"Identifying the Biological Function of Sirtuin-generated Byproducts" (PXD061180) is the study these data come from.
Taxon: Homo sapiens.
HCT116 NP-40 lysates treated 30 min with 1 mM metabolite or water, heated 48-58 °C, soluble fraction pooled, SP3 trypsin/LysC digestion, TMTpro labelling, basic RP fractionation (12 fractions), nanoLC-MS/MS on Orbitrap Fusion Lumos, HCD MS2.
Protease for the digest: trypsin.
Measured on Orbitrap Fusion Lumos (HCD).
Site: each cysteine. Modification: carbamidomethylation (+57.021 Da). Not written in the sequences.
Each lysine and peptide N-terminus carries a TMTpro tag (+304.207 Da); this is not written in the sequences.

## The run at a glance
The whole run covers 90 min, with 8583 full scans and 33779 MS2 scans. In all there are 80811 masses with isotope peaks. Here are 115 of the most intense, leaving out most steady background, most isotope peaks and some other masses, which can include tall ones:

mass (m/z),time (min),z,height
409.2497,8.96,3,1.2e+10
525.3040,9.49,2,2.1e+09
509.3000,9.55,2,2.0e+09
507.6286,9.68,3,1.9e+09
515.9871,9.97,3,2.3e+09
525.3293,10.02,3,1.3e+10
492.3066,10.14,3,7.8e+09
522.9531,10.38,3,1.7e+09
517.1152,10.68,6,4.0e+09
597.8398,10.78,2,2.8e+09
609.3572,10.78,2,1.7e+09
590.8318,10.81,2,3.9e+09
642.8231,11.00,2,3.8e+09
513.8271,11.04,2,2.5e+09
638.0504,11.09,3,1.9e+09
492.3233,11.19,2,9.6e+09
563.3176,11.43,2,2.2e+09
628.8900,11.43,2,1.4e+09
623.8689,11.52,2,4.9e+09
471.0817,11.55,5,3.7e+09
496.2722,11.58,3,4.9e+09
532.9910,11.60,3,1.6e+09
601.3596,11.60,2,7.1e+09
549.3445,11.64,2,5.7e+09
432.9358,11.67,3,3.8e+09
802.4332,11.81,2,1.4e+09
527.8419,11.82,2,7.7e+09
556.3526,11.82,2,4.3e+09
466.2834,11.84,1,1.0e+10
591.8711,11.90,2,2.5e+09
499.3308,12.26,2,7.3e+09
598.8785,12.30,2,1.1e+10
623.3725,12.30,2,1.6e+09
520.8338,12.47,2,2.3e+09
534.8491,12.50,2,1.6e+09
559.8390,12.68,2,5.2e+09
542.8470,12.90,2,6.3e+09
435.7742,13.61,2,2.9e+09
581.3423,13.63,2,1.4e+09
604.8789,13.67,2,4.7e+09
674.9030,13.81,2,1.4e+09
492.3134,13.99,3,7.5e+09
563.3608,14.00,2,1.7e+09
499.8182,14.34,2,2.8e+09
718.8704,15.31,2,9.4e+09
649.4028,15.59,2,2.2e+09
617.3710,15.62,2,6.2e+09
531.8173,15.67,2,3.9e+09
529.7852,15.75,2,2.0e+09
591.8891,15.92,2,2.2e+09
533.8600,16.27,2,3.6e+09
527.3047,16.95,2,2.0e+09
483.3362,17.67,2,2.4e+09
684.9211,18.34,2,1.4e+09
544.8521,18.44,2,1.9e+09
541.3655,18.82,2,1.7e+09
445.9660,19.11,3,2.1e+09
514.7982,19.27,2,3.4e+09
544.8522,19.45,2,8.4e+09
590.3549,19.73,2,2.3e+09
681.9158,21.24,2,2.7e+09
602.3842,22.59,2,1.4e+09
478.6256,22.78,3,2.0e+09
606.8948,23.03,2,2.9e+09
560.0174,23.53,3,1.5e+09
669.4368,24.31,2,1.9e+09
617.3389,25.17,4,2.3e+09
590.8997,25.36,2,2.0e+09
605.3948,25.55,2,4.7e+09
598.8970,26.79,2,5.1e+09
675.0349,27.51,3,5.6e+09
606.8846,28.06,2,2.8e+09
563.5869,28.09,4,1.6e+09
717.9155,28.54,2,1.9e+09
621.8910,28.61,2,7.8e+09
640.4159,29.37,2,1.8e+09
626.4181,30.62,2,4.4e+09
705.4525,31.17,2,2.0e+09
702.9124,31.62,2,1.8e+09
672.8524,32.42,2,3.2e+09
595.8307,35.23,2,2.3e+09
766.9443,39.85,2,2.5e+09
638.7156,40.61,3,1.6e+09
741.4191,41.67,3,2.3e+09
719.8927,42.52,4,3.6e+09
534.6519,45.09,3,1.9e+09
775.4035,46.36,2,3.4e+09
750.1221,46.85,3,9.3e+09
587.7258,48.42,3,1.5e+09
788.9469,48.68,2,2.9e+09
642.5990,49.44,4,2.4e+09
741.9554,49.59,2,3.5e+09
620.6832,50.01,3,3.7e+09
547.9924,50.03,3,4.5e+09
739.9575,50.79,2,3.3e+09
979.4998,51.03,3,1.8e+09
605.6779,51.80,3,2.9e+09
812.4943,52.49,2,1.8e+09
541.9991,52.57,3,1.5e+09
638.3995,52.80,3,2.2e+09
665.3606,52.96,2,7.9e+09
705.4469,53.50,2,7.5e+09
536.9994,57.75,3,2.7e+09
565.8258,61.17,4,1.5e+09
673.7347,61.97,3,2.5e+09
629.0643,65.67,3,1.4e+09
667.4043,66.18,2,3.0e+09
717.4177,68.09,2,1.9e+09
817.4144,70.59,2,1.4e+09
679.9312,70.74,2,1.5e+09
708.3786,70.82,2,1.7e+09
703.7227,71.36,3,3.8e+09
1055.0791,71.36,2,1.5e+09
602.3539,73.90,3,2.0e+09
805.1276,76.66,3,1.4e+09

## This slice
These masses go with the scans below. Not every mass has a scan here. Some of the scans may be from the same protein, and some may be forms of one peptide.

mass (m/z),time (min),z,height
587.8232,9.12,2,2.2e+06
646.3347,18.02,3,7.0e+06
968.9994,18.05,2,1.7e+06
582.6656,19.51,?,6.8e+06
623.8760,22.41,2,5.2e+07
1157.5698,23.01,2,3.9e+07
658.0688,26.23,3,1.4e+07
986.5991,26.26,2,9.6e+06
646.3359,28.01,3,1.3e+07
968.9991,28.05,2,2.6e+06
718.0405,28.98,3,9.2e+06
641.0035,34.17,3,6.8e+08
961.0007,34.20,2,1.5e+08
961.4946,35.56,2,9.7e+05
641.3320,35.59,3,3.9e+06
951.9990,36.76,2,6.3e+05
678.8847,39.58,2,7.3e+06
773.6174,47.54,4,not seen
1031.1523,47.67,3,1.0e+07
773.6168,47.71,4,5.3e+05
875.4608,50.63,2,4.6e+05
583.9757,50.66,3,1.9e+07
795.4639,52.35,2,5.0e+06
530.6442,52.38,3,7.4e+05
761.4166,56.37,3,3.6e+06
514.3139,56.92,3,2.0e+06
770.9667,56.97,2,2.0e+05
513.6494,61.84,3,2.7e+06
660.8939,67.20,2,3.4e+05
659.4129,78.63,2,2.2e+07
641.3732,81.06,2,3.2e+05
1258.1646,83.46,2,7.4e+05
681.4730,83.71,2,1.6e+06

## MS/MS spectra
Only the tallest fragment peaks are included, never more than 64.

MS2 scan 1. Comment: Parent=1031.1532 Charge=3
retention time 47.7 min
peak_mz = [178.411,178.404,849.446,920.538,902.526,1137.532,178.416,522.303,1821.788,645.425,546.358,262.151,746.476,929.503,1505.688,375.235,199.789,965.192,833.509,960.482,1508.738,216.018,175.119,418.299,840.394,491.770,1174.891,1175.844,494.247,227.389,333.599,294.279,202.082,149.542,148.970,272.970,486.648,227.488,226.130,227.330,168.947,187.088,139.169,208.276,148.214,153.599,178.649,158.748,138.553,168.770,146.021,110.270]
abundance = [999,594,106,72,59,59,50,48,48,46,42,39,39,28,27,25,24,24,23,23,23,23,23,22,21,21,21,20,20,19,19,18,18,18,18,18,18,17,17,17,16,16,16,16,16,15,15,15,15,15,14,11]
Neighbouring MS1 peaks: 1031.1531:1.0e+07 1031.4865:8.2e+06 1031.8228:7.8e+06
Fragment annotation: y1 (175.12), y2 (262.15), y3 (375.24), b1 (418.30), y4 (522.30), b2 (546.36), b3 (645.43), b4 (746.48), b5 (833.51), y7 (849.45), b6-H2O (902.53), b6 (920.54), y8-NH3 (960.48), y9 (1137.53)
Peptide: LQVTSSPNCTDM[+15.9949]SNVCQPTEFISR [0.99]
From: Aryl hydrocarbon receptor nuclear translocator (ARNT, P27540)

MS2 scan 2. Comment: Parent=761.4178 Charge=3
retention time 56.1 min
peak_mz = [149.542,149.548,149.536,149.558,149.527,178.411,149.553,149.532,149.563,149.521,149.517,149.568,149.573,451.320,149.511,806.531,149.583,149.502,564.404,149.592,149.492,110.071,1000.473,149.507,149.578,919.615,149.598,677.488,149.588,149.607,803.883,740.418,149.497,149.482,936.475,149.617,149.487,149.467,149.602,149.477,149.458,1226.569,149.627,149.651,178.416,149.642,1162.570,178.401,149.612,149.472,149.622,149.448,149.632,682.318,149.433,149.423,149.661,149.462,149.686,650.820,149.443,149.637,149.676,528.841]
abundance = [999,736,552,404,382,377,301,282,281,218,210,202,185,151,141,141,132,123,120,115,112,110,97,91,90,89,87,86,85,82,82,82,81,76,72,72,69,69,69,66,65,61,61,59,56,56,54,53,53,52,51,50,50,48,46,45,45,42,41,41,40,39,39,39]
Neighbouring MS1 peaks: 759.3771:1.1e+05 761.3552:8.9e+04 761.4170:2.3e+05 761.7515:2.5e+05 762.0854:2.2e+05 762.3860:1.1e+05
Fragment annotation: imm H (110.07), y1 (451.32), y6++ (528.84), y2 (564.40), y3 (677.49), b9++ (682.32), y4 (806.53), y5 (919.62), b6-CH4SO (936.48), b6 (1000.47), b8-CH4SO (1162.57), b8 (1226.57)
Peptide: DFM[+15.9949]ATNPEHLEILK [0.90]
From: ER degradation-enhancing alpha-mannosidase-like protein 3 (EDEM3, Q9BZQ6)

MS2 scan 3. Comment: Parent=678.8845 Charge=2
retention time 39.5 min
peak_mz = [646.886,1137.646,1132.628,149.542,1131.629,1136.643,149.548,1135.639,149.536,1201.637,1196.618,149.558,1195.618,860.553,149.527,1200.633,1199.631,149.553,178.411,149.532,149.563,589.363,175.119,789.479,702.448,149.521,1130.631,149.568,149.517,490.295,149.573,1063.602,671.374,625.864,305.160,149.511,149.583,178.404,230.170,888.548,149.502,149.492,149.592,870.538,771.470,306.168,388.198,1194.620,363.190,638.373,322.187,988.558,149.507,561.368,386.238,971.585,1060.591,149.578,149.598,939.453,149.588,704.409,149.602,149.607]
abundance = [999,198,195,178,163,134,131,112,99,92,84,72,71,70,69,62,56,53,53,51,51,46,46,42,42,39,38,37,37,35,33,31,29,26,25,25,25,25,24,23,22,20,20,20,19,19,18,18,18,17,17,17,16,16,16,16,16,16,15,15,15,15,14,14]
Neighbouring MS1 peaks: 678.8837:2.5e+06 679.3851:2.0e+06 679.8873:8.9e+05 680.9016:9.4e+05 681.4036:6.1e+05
Fragment annotation: y1 (175.12), y2-NH3 (305.16), y2 (322.19), b2 (490.30), a3 (561.37), b3 (589.36), precursor-CH4SO++ (646.89), b4 (702.45), y6-CH4SO (704.41), b5-H2O (771.47), b5 (789.48), a6 (860.55), b6-H2O (870.54), b6 (888.55), b7-CH4SO (971.59)
Peptide: GQVLSVM[+15.9949]FR [0.85]
From: Aryl hydrocarbon receptor nuclear translocator (ARNT, P27540)

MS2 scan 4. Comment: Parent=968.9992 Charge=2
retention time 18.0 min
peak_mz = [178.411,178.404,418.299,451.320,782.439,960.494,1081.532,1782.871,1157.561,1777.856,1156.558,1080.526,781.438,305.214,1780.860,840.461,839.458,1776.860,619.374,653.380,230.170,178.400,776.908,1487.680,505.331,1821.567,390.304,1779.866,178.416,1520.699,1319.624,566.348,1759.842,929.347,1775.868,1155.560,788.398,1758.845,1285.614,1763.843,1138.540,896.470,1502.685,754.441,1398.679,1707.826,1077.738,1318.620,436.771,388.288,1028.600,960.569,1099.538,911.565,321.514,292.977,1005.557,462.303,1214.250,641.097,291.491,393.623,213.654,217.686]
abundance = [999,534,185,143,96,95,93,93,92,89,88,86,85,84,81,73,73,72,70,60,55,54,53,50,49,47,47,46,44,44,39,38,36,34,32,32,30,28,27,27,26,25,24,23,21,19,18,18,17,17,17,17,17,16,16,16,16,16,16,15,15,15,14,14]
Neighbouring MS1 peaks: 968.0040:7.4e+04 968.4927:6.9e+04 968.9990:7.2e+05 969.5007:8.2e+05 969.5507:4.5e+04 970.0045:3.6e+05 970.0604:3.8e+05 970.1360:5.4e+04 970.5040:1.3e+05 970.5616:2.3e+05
Fragment annotation: whole tag (305.21), a1 (390.30), b1 (418.30), y1 (451.32), b2 (505.33), y2 (566.35), b3 (619.37), y3 (653.38), a4 (754.44), y4 (781.44), b4 (782.44), b5 (839.46), b5 iso1 (840.46), y5 (896.47), precursor-NH3++ (960.49), y6-H2O (1080.53), y6-H2O iso1 (1081.53), b7-H2O (1138.54), y7 (1155.56), b7 (1156.56), b7 iso1 (1157.56), y8 (1318.62), y10-NH3 (1502.69)
Peptide: ISNYGW[+15.9949]DQSDK [0.90]
From: Calcyclin-binding protein (CACYBP, Q9HB71)

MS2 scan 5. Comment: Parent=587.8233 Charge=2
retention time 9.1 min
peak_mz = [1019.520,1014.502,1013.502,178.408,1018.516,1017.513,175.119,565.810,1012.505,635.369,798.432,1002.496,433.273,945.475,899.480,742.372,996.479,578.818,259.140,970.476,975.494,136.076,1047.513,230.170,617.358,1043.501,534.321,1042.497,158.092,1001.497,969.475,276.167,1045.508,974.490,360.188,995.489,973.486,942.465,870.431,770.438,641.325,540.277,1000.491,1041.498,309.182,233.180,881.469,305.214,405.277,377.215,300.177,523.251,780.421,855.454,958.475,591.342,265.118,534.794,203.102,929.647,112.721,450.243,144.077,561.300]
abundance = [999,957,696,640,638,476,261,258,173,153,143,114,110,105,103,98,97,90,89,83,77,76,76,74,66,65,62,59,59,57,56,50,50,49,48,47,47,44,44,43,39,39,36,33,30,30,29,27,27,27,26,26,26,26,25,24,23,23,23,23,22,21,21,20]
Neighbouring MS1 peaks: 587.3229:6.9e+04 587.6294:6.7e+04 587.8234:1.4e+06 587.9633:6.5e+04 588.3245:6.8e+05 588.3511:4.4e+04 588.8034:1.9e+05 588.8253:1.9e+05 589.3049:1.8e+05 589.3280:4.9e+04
Fragment annotation: imm Y (136.08), y1-NH3 (158.09), y1 (175.12), y2-NH3 (259.14), y2 (276.17), whole tag (305.21), y3-NH3 (360.19), y3 (377.22), a1 (405.28), b1 (433.27), y4-NH3 (523.25), b2 (534.32), y4 (540.28), precursor-H2O++ (578.82), b3-H2O (617.36), b3 (635.37), y5 (641.33), y6 (742.37), a4 (770.44), b4-H2O (780.42), b4 (798.43), b5-H2O (881.47), b5 (899.48)
Peptide: QTTYTTR [0.99]
From: Cation-independent mannose-6-phosphate receptor (IGF2R, P11717)

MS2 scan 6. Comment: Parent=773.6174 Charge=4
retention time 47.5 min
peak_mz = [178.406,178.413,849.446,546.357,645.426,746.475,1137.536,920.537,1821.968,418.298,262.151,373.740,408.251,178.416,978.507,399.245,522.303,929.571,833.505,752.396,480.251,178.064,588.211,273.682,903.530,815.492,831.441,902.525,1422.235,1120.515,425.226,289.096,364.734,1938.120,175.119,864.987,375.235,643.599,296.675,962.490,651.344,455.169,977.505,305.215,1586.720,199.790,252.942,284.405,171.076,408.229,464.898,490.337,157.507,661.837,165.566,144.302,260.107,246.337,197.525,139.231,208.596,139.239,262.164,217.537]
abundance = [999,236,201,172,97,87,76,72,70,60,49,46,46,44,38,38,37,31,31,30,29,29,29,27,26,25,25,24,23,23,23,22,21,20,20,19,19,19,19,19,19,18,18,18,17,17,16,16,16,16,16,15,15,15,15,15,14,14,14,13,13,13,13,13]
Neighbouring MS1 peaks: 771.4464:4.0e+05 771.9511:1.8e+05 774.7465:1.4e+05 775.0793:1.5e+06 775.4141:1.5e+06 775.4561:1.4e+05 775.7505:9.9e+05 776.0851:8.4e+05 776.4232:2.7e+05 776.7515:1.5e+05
Same neutral mass as scan 1, at another charge and at about the same time. Shared peaks include scan 1's b5, b6, y1, y2, y3, y4, y7 and y9.
Fragment annotation: y1 (175.12), y2 (262.15), whole tag (305.22), y3 (375.24), b1 (418.30), y7++ (425.23), y8-H2O++ (480.25), y4 (522.30), b2 (546.36), int PNCTD (588.21), b3 (645.43), y5 (651.34), b4 (746.48), y6 (752.40), b5-H2O (815.49), y7-H2O (831.44), b5 (833.51), y7 (849.45), b6-H2O (902.53), b6-H2O iso1 (903.53), b6 (920.54), y8 (977.51), y9-NH3 (1120.52), y9 (1137.54)
Peptide: LQVTSSPNCTDM[+15.9949]SNVCQPTEFISR [0.99]
From: Aryl hydrocarbon receptor nuclear translocator (ARNT, P27540)

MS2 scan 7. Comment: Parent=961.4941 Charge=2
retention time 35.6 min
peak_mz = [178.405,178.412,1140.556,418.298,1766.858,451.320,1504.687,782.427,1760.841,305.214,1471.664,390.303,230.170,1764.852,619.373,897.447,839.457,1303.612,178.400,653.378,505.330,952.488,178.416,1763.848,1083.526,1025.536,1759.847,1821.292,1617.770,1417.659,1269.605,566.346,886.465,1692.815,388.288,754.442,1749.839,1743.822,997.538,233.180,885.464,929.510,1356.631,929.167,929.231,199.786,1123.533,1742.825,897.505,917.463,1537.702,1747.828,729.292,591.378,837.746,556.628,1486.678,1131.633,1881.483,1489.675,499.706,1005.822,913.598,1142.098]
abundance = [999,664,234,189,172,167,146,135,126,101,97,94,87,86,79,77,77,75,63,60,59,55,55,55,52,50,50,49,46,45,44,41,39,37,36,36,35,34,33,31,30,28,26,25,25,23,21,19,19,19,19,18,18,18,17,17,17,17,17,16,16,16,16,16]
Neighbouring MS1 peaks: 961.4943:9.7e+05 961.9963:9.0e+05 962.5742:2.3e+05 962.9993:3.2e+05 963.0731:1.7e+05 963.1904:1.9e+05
Compared with scan 4, this peptide measures about 15.01 Da lighter. Shared peaks include scan 4's b1, b2, b3, b5, y1, y2 and y3. Shifted by that mass: scan 4's y8 to 1303.61.
Fragment annotation: whole tag (305.21), a1 (390.30), b1 (418.30), y1 (451.32), b2 (505.33), y2 (566.35), a3 (591.38), b3 (619.37), y3 (653.38), b5 (839.46), y5 (897.45), precursor-H2O++ (952.49), a6 (997.54), b6 (1025.54), y6 (1083.53), b7-NH3 (1123.53), b7 (1140.56), b8 (1269.61), y8 (1303.61), b9 (1356.63), y9 (1417.66), b10 (1471.66), y10-H2O (1486.68), y10 (1504.69)
Peptide: ISNYGWDQ[+0.9840]SDK [0.98]
From: Calcyclin-binding protein (CACYBP, Q9HB71)

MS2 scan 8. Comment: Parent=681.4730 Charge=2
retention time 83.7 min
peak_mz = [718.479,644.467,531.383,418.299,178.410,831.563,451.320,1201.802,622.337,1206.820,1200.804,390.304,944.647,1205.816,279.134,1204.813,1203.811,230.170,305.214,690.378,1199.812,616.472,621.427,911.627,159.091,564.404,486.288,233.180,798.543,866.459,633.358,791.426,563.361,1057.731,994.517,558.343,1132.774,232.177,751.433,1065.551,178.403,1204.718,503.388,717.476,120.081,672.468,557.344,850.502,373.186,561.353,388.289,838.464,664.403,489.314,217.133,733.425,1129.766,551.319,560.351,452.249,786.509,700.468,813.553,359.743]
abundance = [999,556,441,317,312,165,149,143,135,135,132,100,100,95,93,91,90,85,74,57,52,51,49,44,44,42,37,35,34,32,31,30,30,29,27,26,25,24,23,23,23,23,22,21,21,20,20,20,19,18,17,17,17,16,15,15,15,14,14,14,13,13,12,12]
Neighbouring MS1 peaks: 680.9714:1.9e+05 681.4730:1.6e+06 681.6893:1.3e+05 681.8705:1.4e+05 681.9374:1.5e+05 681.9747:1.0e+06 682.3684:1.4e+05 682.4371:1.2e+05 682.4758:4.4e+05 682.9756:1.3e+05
Fragment annotation: whole tag (305.21), y4++ (359.74), a1 (390.30), b1 (418.30), y1 (451.32), a2 (503.39), b2 (531.38), y2 (564.40), a3 (616.47), y3 (621.43), b3 (644.47), precursor-H2O++ (672.47), y4-H2O (700.47), y4 (718.48), b5 (798.54), y5 (831.56), b6 (911.63), y6 (944.65)
Peptide: LLLPGLK [0.99]
From: Small ribosomal subunit protein mS27 (MRPS27, Q92552)

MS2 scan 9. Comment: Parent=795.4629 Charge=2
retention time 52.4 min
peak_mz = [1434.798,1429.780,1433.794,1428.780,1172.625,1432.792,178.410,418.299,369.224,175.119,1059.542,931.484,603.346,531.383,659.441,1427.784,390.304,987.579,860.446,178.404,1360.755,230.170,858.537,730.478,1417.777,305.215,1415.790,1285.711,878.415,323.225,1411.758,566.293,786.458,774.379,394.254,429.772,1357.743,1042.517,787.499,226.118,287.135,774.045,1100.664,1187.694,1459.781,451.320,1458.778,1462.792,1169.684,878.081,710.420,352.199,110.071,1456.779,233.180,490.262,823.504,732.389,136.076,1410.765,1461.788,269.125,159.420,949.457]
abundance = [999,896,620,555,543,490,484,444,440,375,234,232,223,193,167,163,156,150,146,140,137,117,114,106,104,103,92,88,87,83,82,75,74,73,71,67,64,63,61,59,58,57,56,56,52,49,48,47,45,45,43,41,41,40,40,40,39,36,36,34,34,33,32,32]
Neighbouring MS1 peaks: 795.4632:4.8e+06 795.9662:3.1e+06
Fragment annotation: y1 (175.12), y2-NH3 (287.14), whole tag (305.22), a1 (390.30), b1 (418.30), y4 (490.26), b2 (531.38), y5 (603.35), b3 (659.44), b4 (730.48), y6 (732.39), precursor-H2O++ (786.46), b5 (787.50), b6 (858.54), y8 (860.45), y9 (931.48), b7 (987.58), y10-NH3 (1042.52), y10 (1059.54), b8 (1100.66), b9-H2O (1169.68), y11 (1172.63), b9 (1187.69)
Peptide: LLQAGAELSVER [0.99]
From: Dymeclin (DYM, Q7RTS9)

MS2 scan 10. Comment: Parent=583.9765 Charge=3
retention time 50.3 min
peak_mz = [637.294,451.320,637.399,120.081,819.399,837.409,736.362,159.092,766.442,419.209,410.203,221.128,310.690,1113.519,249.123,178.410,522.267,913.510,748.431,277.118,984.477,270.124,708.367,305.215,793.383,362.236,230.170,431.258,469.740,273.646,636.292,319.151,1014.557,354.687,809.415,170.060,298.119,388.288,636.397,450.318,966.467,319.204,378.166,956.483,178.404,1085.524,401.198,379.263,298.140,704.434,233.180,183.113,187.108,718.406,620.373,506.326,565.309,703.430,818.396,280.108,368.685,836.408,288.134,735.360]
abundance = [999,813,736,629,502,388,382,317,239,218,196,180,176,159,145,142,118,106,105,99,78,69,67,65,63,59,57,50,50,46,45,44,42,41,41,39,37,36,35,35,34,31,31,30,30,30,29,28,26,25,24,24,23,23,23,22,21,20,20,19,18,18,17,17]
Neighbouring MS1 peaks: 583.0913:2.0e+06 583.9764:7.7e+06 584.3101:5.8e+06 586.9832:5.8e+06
Fragment annotation: imm F (120.08), imm W (159.09), int TF-CO (221.13), int TF (249.12), int FE (277.12), whole tag (305.22), y2-NH3++ (310.69), y2++ (319.20), b1 (362.24), int TFE (378.17), y1 (451.32), b2 (522.27), y2-NH3 (620.37), b3 (637.29), y2 (637.40), a4 (708.37), b4 (736.36), y3-H2O (748.43), y3 (766.44), a5 (809.42), b5-H2O (819.40), b5 (837.41), y4 (913.51), a6 (956.48), b6-H2O (966.47), b6 (984.48), y5 (1014.56), a7 (1085.52), b7 (1113.52)
Peptide: GCDVTFEWK [0.99]
From: Cation-independent mannose-6-phosphate receptor (IGF2R, P11717)

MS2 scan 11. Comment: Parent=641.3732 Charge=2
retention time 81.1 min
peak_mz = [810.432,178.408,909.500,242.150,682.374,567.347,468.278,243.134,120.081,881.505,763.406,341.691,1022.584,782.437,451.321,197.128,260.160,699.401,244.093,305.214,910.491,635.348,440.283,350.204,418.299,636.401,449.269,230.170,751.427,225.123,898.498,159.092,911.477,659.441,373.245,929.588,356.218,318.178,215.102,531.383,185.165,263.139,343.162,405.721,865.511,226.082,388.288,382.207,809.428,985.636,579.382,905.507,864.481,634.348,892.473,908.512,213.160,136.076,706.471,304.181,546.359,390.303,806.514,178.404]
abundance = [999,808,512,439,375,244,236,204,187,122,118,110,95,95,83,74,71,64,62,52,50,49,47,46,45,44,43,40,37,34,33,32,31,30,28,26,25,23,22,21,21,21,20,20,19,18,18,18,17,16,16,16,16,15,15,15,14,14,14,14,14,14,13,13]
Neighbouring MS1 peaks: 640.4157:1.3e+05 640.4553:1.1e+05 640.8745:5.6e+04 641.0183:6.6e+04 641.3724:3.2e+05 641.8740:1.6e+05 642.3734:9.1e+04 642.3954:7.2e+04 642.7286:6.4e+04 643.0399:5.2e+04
Fragment annotation: imm Y (136.08), int VL-CO (185.17), int VL (213.16), int VD (215.10), y2-H2O (242.15), y2-NH3 (243.13), int DQ (244.09), y2 (260.16), whole tag (305.21), int VDQ (343.16), y3-NH3 (356.22), y3 (373.25), a1 (440.28), b1 (468.28), b2 (567.35), b3 (682.37), a4 (782.44), b4 (810.43), a5 (881.51), b5-NH3 (892.47), b5 (909.50), b6 (1022.58)
Peptide: YVDQVLQL [0.99]
From: Cation-independent mannose-6-phosphate receptor (IGF2R, P11717)

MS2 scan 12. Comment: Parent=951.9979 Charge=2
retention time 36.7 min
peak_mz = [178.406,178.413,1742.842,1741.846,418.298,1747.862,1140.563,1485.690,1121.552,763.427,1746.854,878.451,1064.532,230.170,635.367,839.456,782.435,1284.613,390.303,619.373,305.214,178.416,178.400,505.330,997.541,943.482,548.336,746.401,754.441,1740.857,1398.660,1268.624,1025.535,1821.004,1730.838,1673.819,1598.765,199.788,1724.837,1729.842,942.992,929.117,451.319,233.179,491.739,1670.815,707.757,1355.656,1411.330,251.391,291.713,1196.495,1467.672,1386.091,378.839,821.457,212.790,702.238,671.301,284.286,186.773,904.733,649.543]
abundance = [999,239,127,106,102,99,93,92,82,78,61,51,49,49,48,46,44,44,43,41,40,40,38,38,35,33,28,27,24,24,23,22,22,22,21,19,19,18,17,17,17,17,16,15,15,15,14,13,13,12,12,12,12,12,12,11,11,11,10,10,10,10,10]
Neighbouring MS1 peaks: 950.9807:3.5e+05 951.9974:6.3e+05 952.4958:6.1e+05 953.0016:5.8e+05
Compared with scan 7, the neutral mass is about 18.99 Da lighter. Recurring here: that scan's b1, b2, b3, b5, b6, b7 and y1. Shifted by that mass: scan 7's y5 to 878.45, y6 to 1064.53, y8 to 1284.61, y9 to 1398.66, y10 to 1485.69.
Fragment annotation: whole tag (305.21), a1 (390.30), b1 (418.30), y1 (451.32), b2 (505.33), y2 (548.34), b3 (619.37), y3 (635.37), y4-NH3 (746.40), a4 (754.44), y4 (763.43), b4 (782.44), b5 (839.46), y5 (878.45), precursor-H2O++ (942.99), precursor-NH3++ (943.48), a6 (997.54), b6 (1025.54), y6 (1064.53), y7 (1121.55), b7 (1140.56), b8 (1268.62), y8 (1284.61), b9 (1355.66), y9 (1398.66), y10-H2O (1467.67), y10 (1485.69)
Peptide: ISNYGWDQSD[-18.0106]K [0.90]
From: Calcyclin-binding protein (CACYBP, Q9HB71)

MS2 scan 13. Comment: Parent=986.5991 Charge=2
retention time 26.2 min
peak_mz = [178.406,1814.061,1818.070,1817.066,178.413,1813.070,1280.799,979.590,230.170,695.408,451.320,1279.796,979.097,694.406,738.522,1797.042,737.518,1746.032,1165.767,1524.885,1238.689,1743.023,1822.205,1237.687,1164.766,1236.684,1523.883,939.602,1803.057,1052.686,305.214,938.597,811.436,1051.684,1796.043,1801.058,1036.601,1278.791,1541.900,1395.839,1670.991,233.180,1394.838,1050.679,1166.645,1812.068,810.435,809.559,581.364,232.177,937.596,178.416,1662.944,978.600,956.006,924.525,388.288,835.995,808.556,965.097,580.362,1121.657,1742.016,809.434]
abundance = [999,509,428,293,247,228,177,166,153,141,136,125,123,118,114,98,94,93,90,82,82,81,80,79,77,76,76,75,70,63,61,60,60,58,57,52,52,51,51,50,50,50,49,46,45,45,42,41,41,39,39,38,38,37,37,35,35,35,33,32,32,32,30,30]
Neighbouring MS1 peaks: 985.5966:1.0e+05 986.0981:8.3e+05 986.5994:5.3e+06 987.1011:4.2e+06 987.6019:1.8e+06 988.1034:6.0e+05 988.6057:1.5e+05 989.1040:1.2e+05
Fragment annotation: whole tag (305.21), y1 (451.32), y2 (580.36), y3 (694.41), b1 (737.52), b2 (808.56), y4 (809.43), b3 (937.60), b4 (1050.68), b4 iso1 (1051.68), b4 iso2 (1052.69), b6 (1278.79)
Peptide: KAELLDNEK [0.90]
From: Calcyclin-binding protein (CACYBP, Q9HB71)

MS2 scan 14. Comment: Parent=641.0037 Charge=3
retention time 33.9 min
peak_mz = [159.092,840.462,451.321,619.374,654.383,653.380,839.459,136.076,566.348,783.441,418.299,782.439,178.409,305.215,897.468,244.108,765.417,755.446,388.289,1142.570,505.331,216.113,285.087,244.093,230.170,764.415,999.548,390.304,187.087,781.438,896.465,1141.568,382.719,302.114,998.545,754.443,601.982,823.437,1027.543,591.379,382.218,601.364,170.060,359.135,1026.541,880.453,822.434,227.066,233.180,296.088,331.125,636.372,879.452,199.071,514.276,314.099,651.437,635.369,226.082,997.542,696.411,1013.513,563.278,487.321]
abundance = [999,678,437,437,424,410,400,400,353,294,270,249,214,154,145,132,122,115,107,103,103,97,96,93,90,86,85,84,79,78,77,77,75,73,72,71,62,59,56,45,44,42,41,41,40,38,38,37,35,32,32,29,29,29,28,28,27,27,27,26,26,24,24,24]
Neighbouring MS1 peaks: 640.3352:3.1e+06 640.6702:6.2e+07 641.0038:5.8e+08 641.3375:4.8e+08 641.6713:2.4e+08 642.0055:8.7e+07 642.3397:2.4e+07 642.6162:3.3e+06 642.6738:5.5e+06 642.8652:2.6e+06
Against scan 7, the neutral mass is about 0.98 Da lighter. The peaks in common include scan 7's b1, b2, b3, b5, y1, y2 and y3. Shifted by that mass: that scan's y5 to 896.47.
Fragment annotation: imm Y (136.08), imm W (159.09), int GW-CO (216.11), int DQ (244.09), int GW (244.11), int WD (302.11), whole tag (305.22), int DQS (331.13), int GWD (359.14), y4-H2O++ (382.22), a1 (390.30), b1 (418.30), y1 (451.32), b2-H2O (487.32), b2 (505.33), y2 (566.35), a3 (591.38), b3-H2O (601.36), b3 (619.37), y3-H2O (635.37), y3 (653.38), a4 (754.44), b4-NH3 (765.42), y4 (781.44), b4 (782.44), b5-NH3 (822.43), b5 (839.46), y5 (896.47)
Peptide: ISNYGWDQSDK [0.99]
From: Calcyclin-binding protein (CACYBP, Q9HB71)

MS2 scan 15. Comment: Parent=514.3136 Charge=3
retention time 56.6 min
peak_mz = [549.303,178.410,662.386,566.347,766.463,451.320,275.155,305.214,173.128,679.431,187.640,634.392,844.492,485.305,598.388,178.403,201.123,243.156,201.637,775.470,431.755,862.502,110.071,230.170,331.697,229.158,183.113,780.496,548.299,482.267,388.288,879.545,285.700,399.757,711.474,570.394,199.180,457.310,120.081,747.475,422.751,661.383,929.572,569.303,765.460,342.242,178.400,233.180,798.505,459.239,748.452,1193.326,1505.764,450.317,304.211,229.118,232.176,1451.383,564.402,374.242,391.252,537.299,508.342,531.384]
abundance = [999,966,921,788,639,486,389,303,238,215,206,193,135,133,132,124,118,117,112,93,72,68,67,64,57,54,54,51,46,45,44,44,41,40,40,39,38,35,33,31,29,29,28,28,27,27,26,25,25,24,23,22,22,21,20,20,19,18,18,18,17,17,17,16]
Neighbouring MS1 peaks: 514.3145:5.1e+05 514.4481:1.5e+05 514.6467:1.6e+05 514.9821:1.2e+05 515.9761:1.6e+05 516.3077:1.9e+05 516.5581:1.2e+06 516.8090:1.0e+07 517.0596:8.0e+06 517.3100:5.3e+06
Fragment annotation: int IS-CO (173.13), int IS-H2O (183.11), int IS (201.12), int LD (229.12), whole tag (305.21), y1 (451.32), b2-CH4SO (485.31), b2 (549.30), y2 (566.35), b3-CH4SO (598.39), a3 (634.39), b3 (662.39), y3 (679.43), b4-CH4SO (711.47), a4 (747.48), y4-H2O (748.45), y4 (766.46), b4 (775.47), b5-CH4SO (798.51), b5-H2O (844.49), b5 (862.50), y5 (879.55)
Peptide: PM[+15.9949]LISLDK [0.99]
From: Cation-independent mannose-6-phosphate receptor (IGF2R, P11717)

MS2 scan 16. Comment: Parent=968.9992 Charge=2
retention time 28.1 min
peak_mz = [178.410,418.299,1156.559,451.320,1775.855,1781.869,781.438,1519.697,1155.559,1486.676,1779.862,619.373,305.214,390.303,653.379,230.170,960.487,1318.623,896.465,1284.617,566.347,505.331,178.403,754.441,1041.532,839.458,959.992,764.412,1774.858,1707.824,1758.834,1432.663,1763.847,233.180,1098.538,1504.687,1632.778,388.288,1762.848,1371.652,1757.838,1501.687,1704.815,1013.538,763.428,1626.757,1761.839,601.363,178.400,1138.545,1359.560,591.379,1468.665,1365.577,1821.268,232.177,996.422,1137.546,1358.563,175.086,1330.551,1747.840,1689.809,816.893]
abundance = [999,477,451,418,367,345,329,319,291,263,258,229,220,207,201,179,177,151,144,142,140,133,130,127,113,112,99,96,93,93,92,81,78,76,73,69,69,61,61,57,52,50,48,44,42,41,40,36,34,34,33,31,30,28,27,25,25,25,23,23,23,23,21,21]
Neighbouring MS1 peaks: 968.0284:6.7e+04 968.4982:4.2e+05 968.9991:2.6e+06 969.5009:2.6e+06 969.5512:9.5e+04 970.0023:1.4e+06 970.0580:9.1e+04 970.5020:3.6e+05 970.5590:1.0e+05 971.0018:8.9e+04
The same precursor as scan 4, but 10 min later. The peaks in common include scan 4's b7, y1, y2, y3, y4, y5, y7 and y8.
Fragment annotation: whole tag (305.21), a1 (390.30), b1 (418.30), y1 (451.32), b2 (505.33), y2 (566.35), a3 (591.38), b3-H2O (601.36), b3 (619.37), y3 (653.38), y4-H2O (763.43), y4 (781.44), b5 (839.46), y5 (896.47), precursor-H2O++ (959.99), precursor-NH3++ (960.49), a6 (1013.54), b6 (1041.53), y6 (1098.54), y7-H2O (1137.55), b7-H2O (1138.55), y7 (1155.56), b7 (1156.56), b8 (1284.62), y8 (1318.62), b9 (1371.65), y9 (1432.66), b10-H2O (1468.67), b10 (1486.68), y10-H2O (1501.69), y10 (1519.70)
Peptide: ISNYGW[+15.9949]DQSDK [0.90]
From: Calcyclin-binding protein (CACYBP, Q9HB71)

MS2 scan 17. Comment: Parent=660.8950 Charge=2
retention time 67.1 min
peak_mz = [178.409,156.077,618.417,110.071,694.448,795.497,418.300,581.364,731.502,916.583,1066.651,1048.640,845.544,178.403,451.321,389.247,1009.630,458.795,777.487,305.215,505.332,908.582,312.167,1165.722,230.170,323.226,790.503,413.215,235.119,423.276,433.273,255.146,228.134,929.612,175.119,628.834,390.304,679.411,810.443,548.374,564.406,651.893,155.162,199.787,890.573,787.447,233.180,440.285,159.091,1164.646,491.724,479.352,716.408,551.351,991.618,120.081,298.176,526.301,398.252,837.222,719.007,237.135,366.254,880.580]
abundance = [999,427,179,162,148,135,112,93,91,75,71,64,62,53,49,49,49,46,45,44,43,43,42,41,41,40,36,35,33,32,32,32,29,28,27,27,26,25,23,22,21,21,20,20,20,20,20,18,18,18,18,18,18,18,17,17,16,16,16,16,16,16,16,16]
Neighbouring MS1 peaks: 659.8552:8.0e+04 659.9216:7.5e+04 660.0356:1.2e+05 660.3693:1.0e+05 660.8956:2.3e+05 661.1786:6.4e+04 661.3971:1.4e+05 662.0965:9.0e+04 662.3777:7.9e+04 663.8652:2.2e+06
Fragment annotation: imm H (110.07), y1 (156.08), y2-H2O (237.14), y2 (255.15), whole tag (305.22), y3 (312.17), a1 (390.30), y4 (413.22), b1 (418.30), y5 (526.30), b2 (581.36), precursor-H2O++ (651.89), b3 (694.45), b4-H2O (777.49), b4 (795.50), a5 (880.58), b5-H2O (890.57), b5 (908.58), b6-H2O (991.62), b6 (1009.63), b7-H2O (1048.64), b7 (1066.65), b8 (1165.72)
Peptide: IYITLTGVH [0.99]
From: Calcyclin-binding protein (CACYBP, Q9HB71)

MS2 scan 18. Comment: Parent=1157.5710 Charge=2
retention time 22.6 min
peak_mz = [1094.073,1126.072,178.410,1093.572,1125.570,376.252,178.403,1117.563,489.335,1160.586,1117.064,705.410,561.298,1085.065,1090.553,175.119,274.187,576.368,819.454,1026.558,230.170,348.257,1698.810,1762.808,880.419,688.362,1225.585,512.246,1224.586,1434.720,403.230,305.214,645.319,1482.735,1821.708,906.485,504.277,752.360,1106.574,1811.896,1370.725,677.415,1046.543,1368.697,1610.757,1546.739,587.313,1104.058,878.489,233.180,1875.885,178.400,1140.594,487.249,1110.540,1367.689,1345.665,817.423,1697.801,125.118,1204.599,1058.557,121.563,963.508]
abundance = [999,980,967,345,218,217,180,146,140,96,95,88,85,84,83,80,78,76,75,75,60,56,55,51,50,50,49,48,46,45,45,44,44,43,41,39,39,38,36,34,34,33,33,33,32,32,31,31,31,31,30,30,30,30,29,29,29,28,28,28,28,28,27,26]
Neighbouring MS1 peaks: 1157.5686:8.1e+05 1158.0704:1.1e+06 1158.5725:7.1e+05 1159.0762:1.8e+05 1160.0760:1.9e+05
Fragment annotation: -
Peptide: no confident match

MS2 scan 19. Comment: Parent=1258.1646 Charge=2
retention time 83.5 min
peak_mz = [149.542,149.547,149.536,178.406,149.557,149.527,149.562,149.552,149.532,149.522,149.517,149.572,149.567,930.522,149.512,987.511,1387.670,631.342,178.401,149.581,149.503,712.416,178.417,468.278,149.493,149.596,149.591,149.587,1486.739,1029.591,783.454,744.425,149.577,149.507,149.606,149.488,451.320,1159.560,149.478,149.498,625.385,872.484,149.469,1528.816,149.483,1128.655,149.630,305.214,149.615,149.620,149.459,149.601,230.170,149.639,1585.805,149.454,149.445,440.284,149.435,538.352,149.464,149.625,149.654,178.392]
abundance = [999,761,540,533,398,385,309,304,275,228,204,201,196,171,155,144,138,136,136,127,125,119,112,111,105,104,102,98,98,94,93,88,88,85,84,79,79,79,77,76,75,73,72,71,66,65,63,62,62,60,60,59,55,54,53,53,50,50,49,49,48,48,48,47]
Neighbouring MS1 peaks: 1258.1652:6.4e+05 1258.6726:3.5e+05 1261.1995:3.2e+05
Fragment annotation: whole tag (305.21), a1 (440.28), y1 (451.32), b1 (468.28), y2 (538.35), y3 (625.39), b2 (631.34), y4 (712.42), b3 (744.43), y5 (783.45), b4 (872.48), y6 (930.52), b5 (987.51), y7 (1029.59), y8 (1128.66), b7 (1159.56), b9 (1387.67), b10 (1486.74), y12 (1528.82), b11 (1585.81)
Peptide: YYLQDGDLDVVFASSSK [0.99]
From: Cation-independent mannose-6-phosphate receptor (IGF2R, P11717)

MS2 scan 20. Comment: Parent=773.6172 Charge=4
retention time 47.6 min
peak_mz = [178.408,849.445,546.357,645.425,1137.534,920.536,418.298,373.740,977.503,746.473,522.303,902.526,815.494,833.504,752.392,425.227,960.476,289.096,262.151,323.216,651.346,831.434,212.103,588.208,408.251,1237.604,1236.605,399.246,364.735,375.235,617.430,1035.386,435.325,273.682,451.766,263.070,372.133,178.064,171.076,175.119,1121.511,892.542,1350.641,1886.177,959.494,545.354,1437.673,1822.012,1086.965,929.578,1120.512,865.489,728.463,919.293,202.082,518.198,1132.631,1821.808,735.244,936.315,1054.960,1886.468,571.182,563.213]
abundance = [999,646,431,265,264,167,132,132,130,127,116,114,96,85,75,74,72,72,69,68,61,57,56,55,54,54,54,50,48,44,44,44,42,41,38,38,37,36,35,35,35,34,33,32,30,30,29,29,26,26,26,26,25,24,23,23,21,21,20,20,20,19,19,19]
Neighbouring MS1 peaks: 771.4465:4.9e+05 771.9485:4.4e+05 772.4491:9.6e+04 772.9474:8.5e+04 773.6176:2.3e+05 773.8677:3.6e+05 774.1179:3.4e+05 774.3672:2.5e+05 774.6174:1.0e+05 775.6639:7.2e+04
Same precursor as scan 6 and at about the same time. Shared peaks include scan 6's y3, y4, y5, y6, y7, y7++, y8 and y9.
Fragment annotation: y1 (175.12), int SN (202.08), int PN (212.10), y2 (262.15), int DM[+15.9949] (263.07), int CQ (289.10), int PNC (372.13), y3 (375.24), b1 (418.30), y7++ (425.23), y4 (522.30), b2 (546.36), int PNCTD (588.21), a3 (617.43), b3 (645.43), y5 (651.35), b4-H2O (728.46), int PNCTDM[+15.9949] (735.24), b4 (746.47), y6 (752.39), b5-H2O (815.49), y7-H2O (831.43), b5 (833.50), y7 (849.45), a6 (892.54), b6-H2O (902.53), b6 (920.54), y8-H2O (959.49), y8-NH3 (960.48), y8 (977.50), y9-NH3 (1120.51), y9-NH3 iso1 (1121.51), y9 (1137.53), y10 (1236.61), y10 iso1 (1237.60), y11 (1350.64), y12 (1437.67)
Peptide: LQVTSSPNCTDM[+15.9949]SNVCQPTEFISR [0.99]
From: Aryl hydrocarbon receptor nuclear translocator (ARNT, P27540)

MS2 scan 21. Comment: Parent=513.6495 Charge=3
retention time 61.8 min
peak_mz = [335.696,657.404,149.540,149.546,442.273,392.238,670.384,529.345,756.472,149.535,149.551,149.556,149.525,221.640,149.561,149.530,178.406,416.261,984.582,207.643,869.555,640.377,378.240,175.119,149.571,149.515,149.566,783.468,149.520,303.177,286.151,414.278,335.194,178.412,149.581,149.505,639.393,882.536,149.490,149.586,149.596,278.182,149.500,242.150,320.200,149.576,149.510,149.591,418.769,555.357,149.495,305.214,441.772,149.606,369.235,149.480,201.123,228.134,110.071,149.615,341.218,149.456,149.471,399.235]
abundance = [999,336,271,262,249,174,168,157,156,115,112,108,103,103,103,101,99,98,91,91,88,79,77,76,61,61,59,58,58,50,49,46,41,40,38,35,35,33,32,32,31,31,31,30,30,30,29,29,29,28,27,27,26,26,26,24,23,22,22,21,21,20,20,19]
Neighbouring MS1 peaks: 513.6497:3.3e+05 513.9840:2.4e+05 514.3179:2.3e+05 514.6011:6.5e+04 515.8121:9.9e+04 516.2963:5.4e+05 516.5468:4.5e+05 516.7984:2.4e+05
Fragment annotation: imm H (110.07), y1 (175.12), b1++ (221.64), int VQ (228.13), int QL (242.15), b2++ (278.18), y2-NH3 (286.15), y2 (303.18), whole tag (305.21), b3++ (335.70), int LVQ (341.22), b4++ (392.24), y3-NH3 (399.24), a1 (414.28), y3 (416.26), b5++ (441.77), b1 (442.27), y4 (529.35), b2 (555.36), y5-NH3 (640.38), y5 (657.40), b3 (670.38), y6 (756.47), b4 (783.47), y7 (869.56), b5 (882.54), y8 (984.58)
Peptide: HLDLVQLIQR [0.99]
From: Small ribosomal subunit protein mS27 (MRPS27, Q92552)

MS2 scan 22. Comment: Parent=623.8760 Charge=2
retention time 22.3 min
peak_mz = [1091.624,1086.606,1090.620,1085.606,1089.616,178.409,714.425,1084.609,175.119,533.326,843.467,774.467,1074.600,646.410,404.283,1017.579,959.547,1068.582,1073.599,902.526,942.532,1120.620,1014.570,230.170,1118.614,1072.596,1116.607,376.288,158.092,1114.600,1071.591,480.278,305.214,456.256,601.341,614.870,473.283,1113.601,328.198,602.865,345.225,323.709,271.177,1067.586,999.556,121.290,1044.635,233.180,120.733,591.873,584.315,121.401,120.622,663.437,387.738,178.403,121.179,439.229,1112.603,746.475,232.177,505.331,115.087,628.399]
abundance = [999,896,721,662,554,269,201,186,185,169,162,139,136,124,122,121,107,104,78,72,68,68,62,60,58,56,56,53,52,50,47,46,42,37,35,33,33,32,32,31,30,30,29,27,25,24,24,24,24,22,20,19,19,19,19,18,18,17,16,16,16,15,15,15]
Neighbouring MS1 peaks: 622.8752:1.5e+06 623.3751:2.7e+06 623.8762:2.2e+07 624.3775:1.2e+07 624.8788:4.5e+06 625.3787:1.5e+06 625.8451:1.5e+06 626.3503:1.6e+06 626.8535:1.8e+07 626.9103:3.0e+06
Fragment annotation: y1-NH3 (158.09), y1 (175.12), y2-NH3 (271.18), whole tag (305.21), y3-NH3 (328.20), y3 (345.23), a1 (376.29), b1 (404.28), y4-NH3 (456.26), y4 (473.28), a2 (505.33), b2 (533.33), y5-NH3 (584.32), y5 (601.34), precursor-H2O++ (614.87), b3-H2O (628.40), b3 (646.41), y6 (714.43), a4 (746.48), b4 (774.47), y7 (843.47), b5 (902.53), b6 (959.55)
Peptide: VELQQGLR [0.99]
From: Small ribosomal subunit protein mS27 (MRPS27, Q92552)

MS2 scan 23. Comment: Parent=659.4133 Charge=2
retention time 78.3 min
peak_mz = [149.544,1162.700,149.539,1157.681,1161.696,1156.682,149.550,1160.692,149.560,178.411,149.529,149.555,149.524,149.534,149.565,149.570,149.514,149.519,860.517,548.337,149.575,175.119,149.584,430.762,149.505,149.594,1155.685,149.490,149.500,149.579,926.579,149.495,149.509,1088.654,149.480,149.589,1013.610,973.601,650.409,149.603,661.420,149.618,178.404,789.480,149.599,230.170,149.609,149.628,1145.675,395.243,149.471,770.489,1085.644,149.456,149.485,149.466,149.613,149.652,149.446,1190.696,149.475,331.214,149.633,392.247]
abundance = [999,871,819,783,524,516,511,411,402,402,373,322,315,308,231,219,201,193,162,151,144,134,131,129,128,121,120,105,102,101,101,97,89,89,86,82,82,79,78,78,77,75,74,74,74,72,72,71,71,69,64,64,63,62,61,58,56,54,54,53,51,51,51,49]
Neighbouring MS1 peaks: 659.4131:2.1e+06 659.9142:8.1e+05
Fragment annotation: y1 (175.12), b1 (392.25), b3 (548.34), precursor-H2O++ (650.41), b4 (661.42), y7 (770.49), b5 (789.48), b6 (860.52), y9 (926.58), b7 (973.60)
Peptide: SGVLQALLGR [0.90]
From: Isoform 3 of Mitochondrial Rho GTPase 1 (RHOT1, Q8IXI2-3) (or a close relative)

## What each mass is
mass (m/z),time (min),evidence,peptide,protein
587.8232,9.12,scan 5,QTTYTTR,IGF2R
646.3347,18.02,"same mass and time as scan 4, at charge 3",ISNYGW[+15.9949]DQSDK,CACYBP
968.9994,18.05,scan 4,ISNYGW[+15.9949]DQSDK,CACYBP
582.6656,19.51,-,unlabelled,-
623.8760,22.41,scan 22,VELQQGLR,MRPS27
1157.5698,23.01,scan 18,unlabelled,-
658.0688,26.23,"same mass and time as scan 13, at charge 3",KAELLDNEK,CACYBP
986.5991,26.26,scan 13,KAELLDNEK,CACYBP
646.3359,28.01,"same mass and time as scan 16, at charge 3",ISNYGW[+15.9949]DQSDK,CACYBP
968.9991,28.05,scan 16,ISNYGW[+15.9949]DQSDK,CACYBP
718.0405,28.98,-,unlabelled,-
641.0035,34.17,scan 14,ISNYGWDQSDK,CACYBP
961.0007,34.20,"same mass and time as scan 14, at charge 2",ISNYGWDQSDK,CACYBP
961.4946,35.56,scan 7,ISNYGWDQ[+0.9840]SDK,CACYBP
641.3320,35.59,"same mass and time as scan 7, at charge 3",ISNYGWDQ[+0.9840]SDK,CACYBP
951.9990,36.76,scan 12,ISNYGWDQSD[-18.0106]K,CACYBP
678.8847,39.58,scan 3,GQVLSVM[+15.9949]FR,ARNT
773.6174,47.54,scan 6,LQVTSSPNCTDM[+15.9949]SNVCQPTEFISR,ARNT
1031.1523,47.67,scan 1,LQVTSSPNCTDM[+15.9949]SNVCQPTEFISR,ARNT
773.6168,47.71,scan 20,LQVTSSPNCTDM[+15.9949]SNVCQPTEFISR,ARNT
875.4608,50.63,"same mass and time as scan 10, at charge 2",GCDVTFEWK,IGF2R
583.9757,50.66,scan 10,GCDVTFEWK,IGF2R
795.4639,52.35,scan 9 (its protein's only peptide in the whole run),LLQAGAELSVER,DYM (rests on one peptide)
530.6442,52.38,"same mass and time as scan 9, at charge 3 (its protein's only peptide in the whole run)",LLQAGAELSVER,DYM (rests on one peptide)
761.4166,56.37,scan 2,DFM[+15.9949]ATNPEHLEILK,EDEM3
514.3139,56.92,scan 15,PM[+15.9949]LISLDK,IGF2R
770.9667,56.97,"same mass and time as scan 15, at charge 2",PM[+15.9949]LISLDK,IGF2R
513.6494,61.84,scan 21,HLDLVQLIQR,MRPS27
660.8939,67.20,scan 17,IYITLTGVH,CACYBP
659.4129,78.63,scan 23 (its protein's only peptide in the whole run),SGVLQALLGR,RHOT1 (or a close relative) (rests on one peptide)
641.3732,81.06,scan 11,YVDQVLQL,IGF2R
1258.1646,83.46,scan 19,YYLQDGDLDVVFASSSK,IGF2R
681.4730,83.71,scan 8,LLLPGLK,MRPS27

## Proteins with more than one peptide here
- Scans 1, 3, 6 and 20: 2 peptides of Aryl hydrocarbon receptor nuclear translocator (ARNT, P27540). These scans cover residues 343-366 and 420-428 of its 789 residues.
- Scans 4, 7, 12, 13, 14, 16 and 17: 3 peptides of Calcyclin-binding protein (CACYBP, Q9HB71). These scans cover residues 51-59, 75-85 and 89-97 of its 228 residues.
- Scans 5, 10, 11, 15 and 19: 5 peptides of Cation-independent mannose-6-phosphate receptor (IGF2R, P11717). These scans cover residues 882-888, 1583-1590, 1624-1631, 1974-1982 and 2215-2231 of its 2491 residues.
- Scans 8, 21 and 22: 3 peptides of Small ribosomal subunit protein mS27 (MRPS27, Q92552). These scans cover residues 208-214, 234-241 and 383-392 of its 414 residues.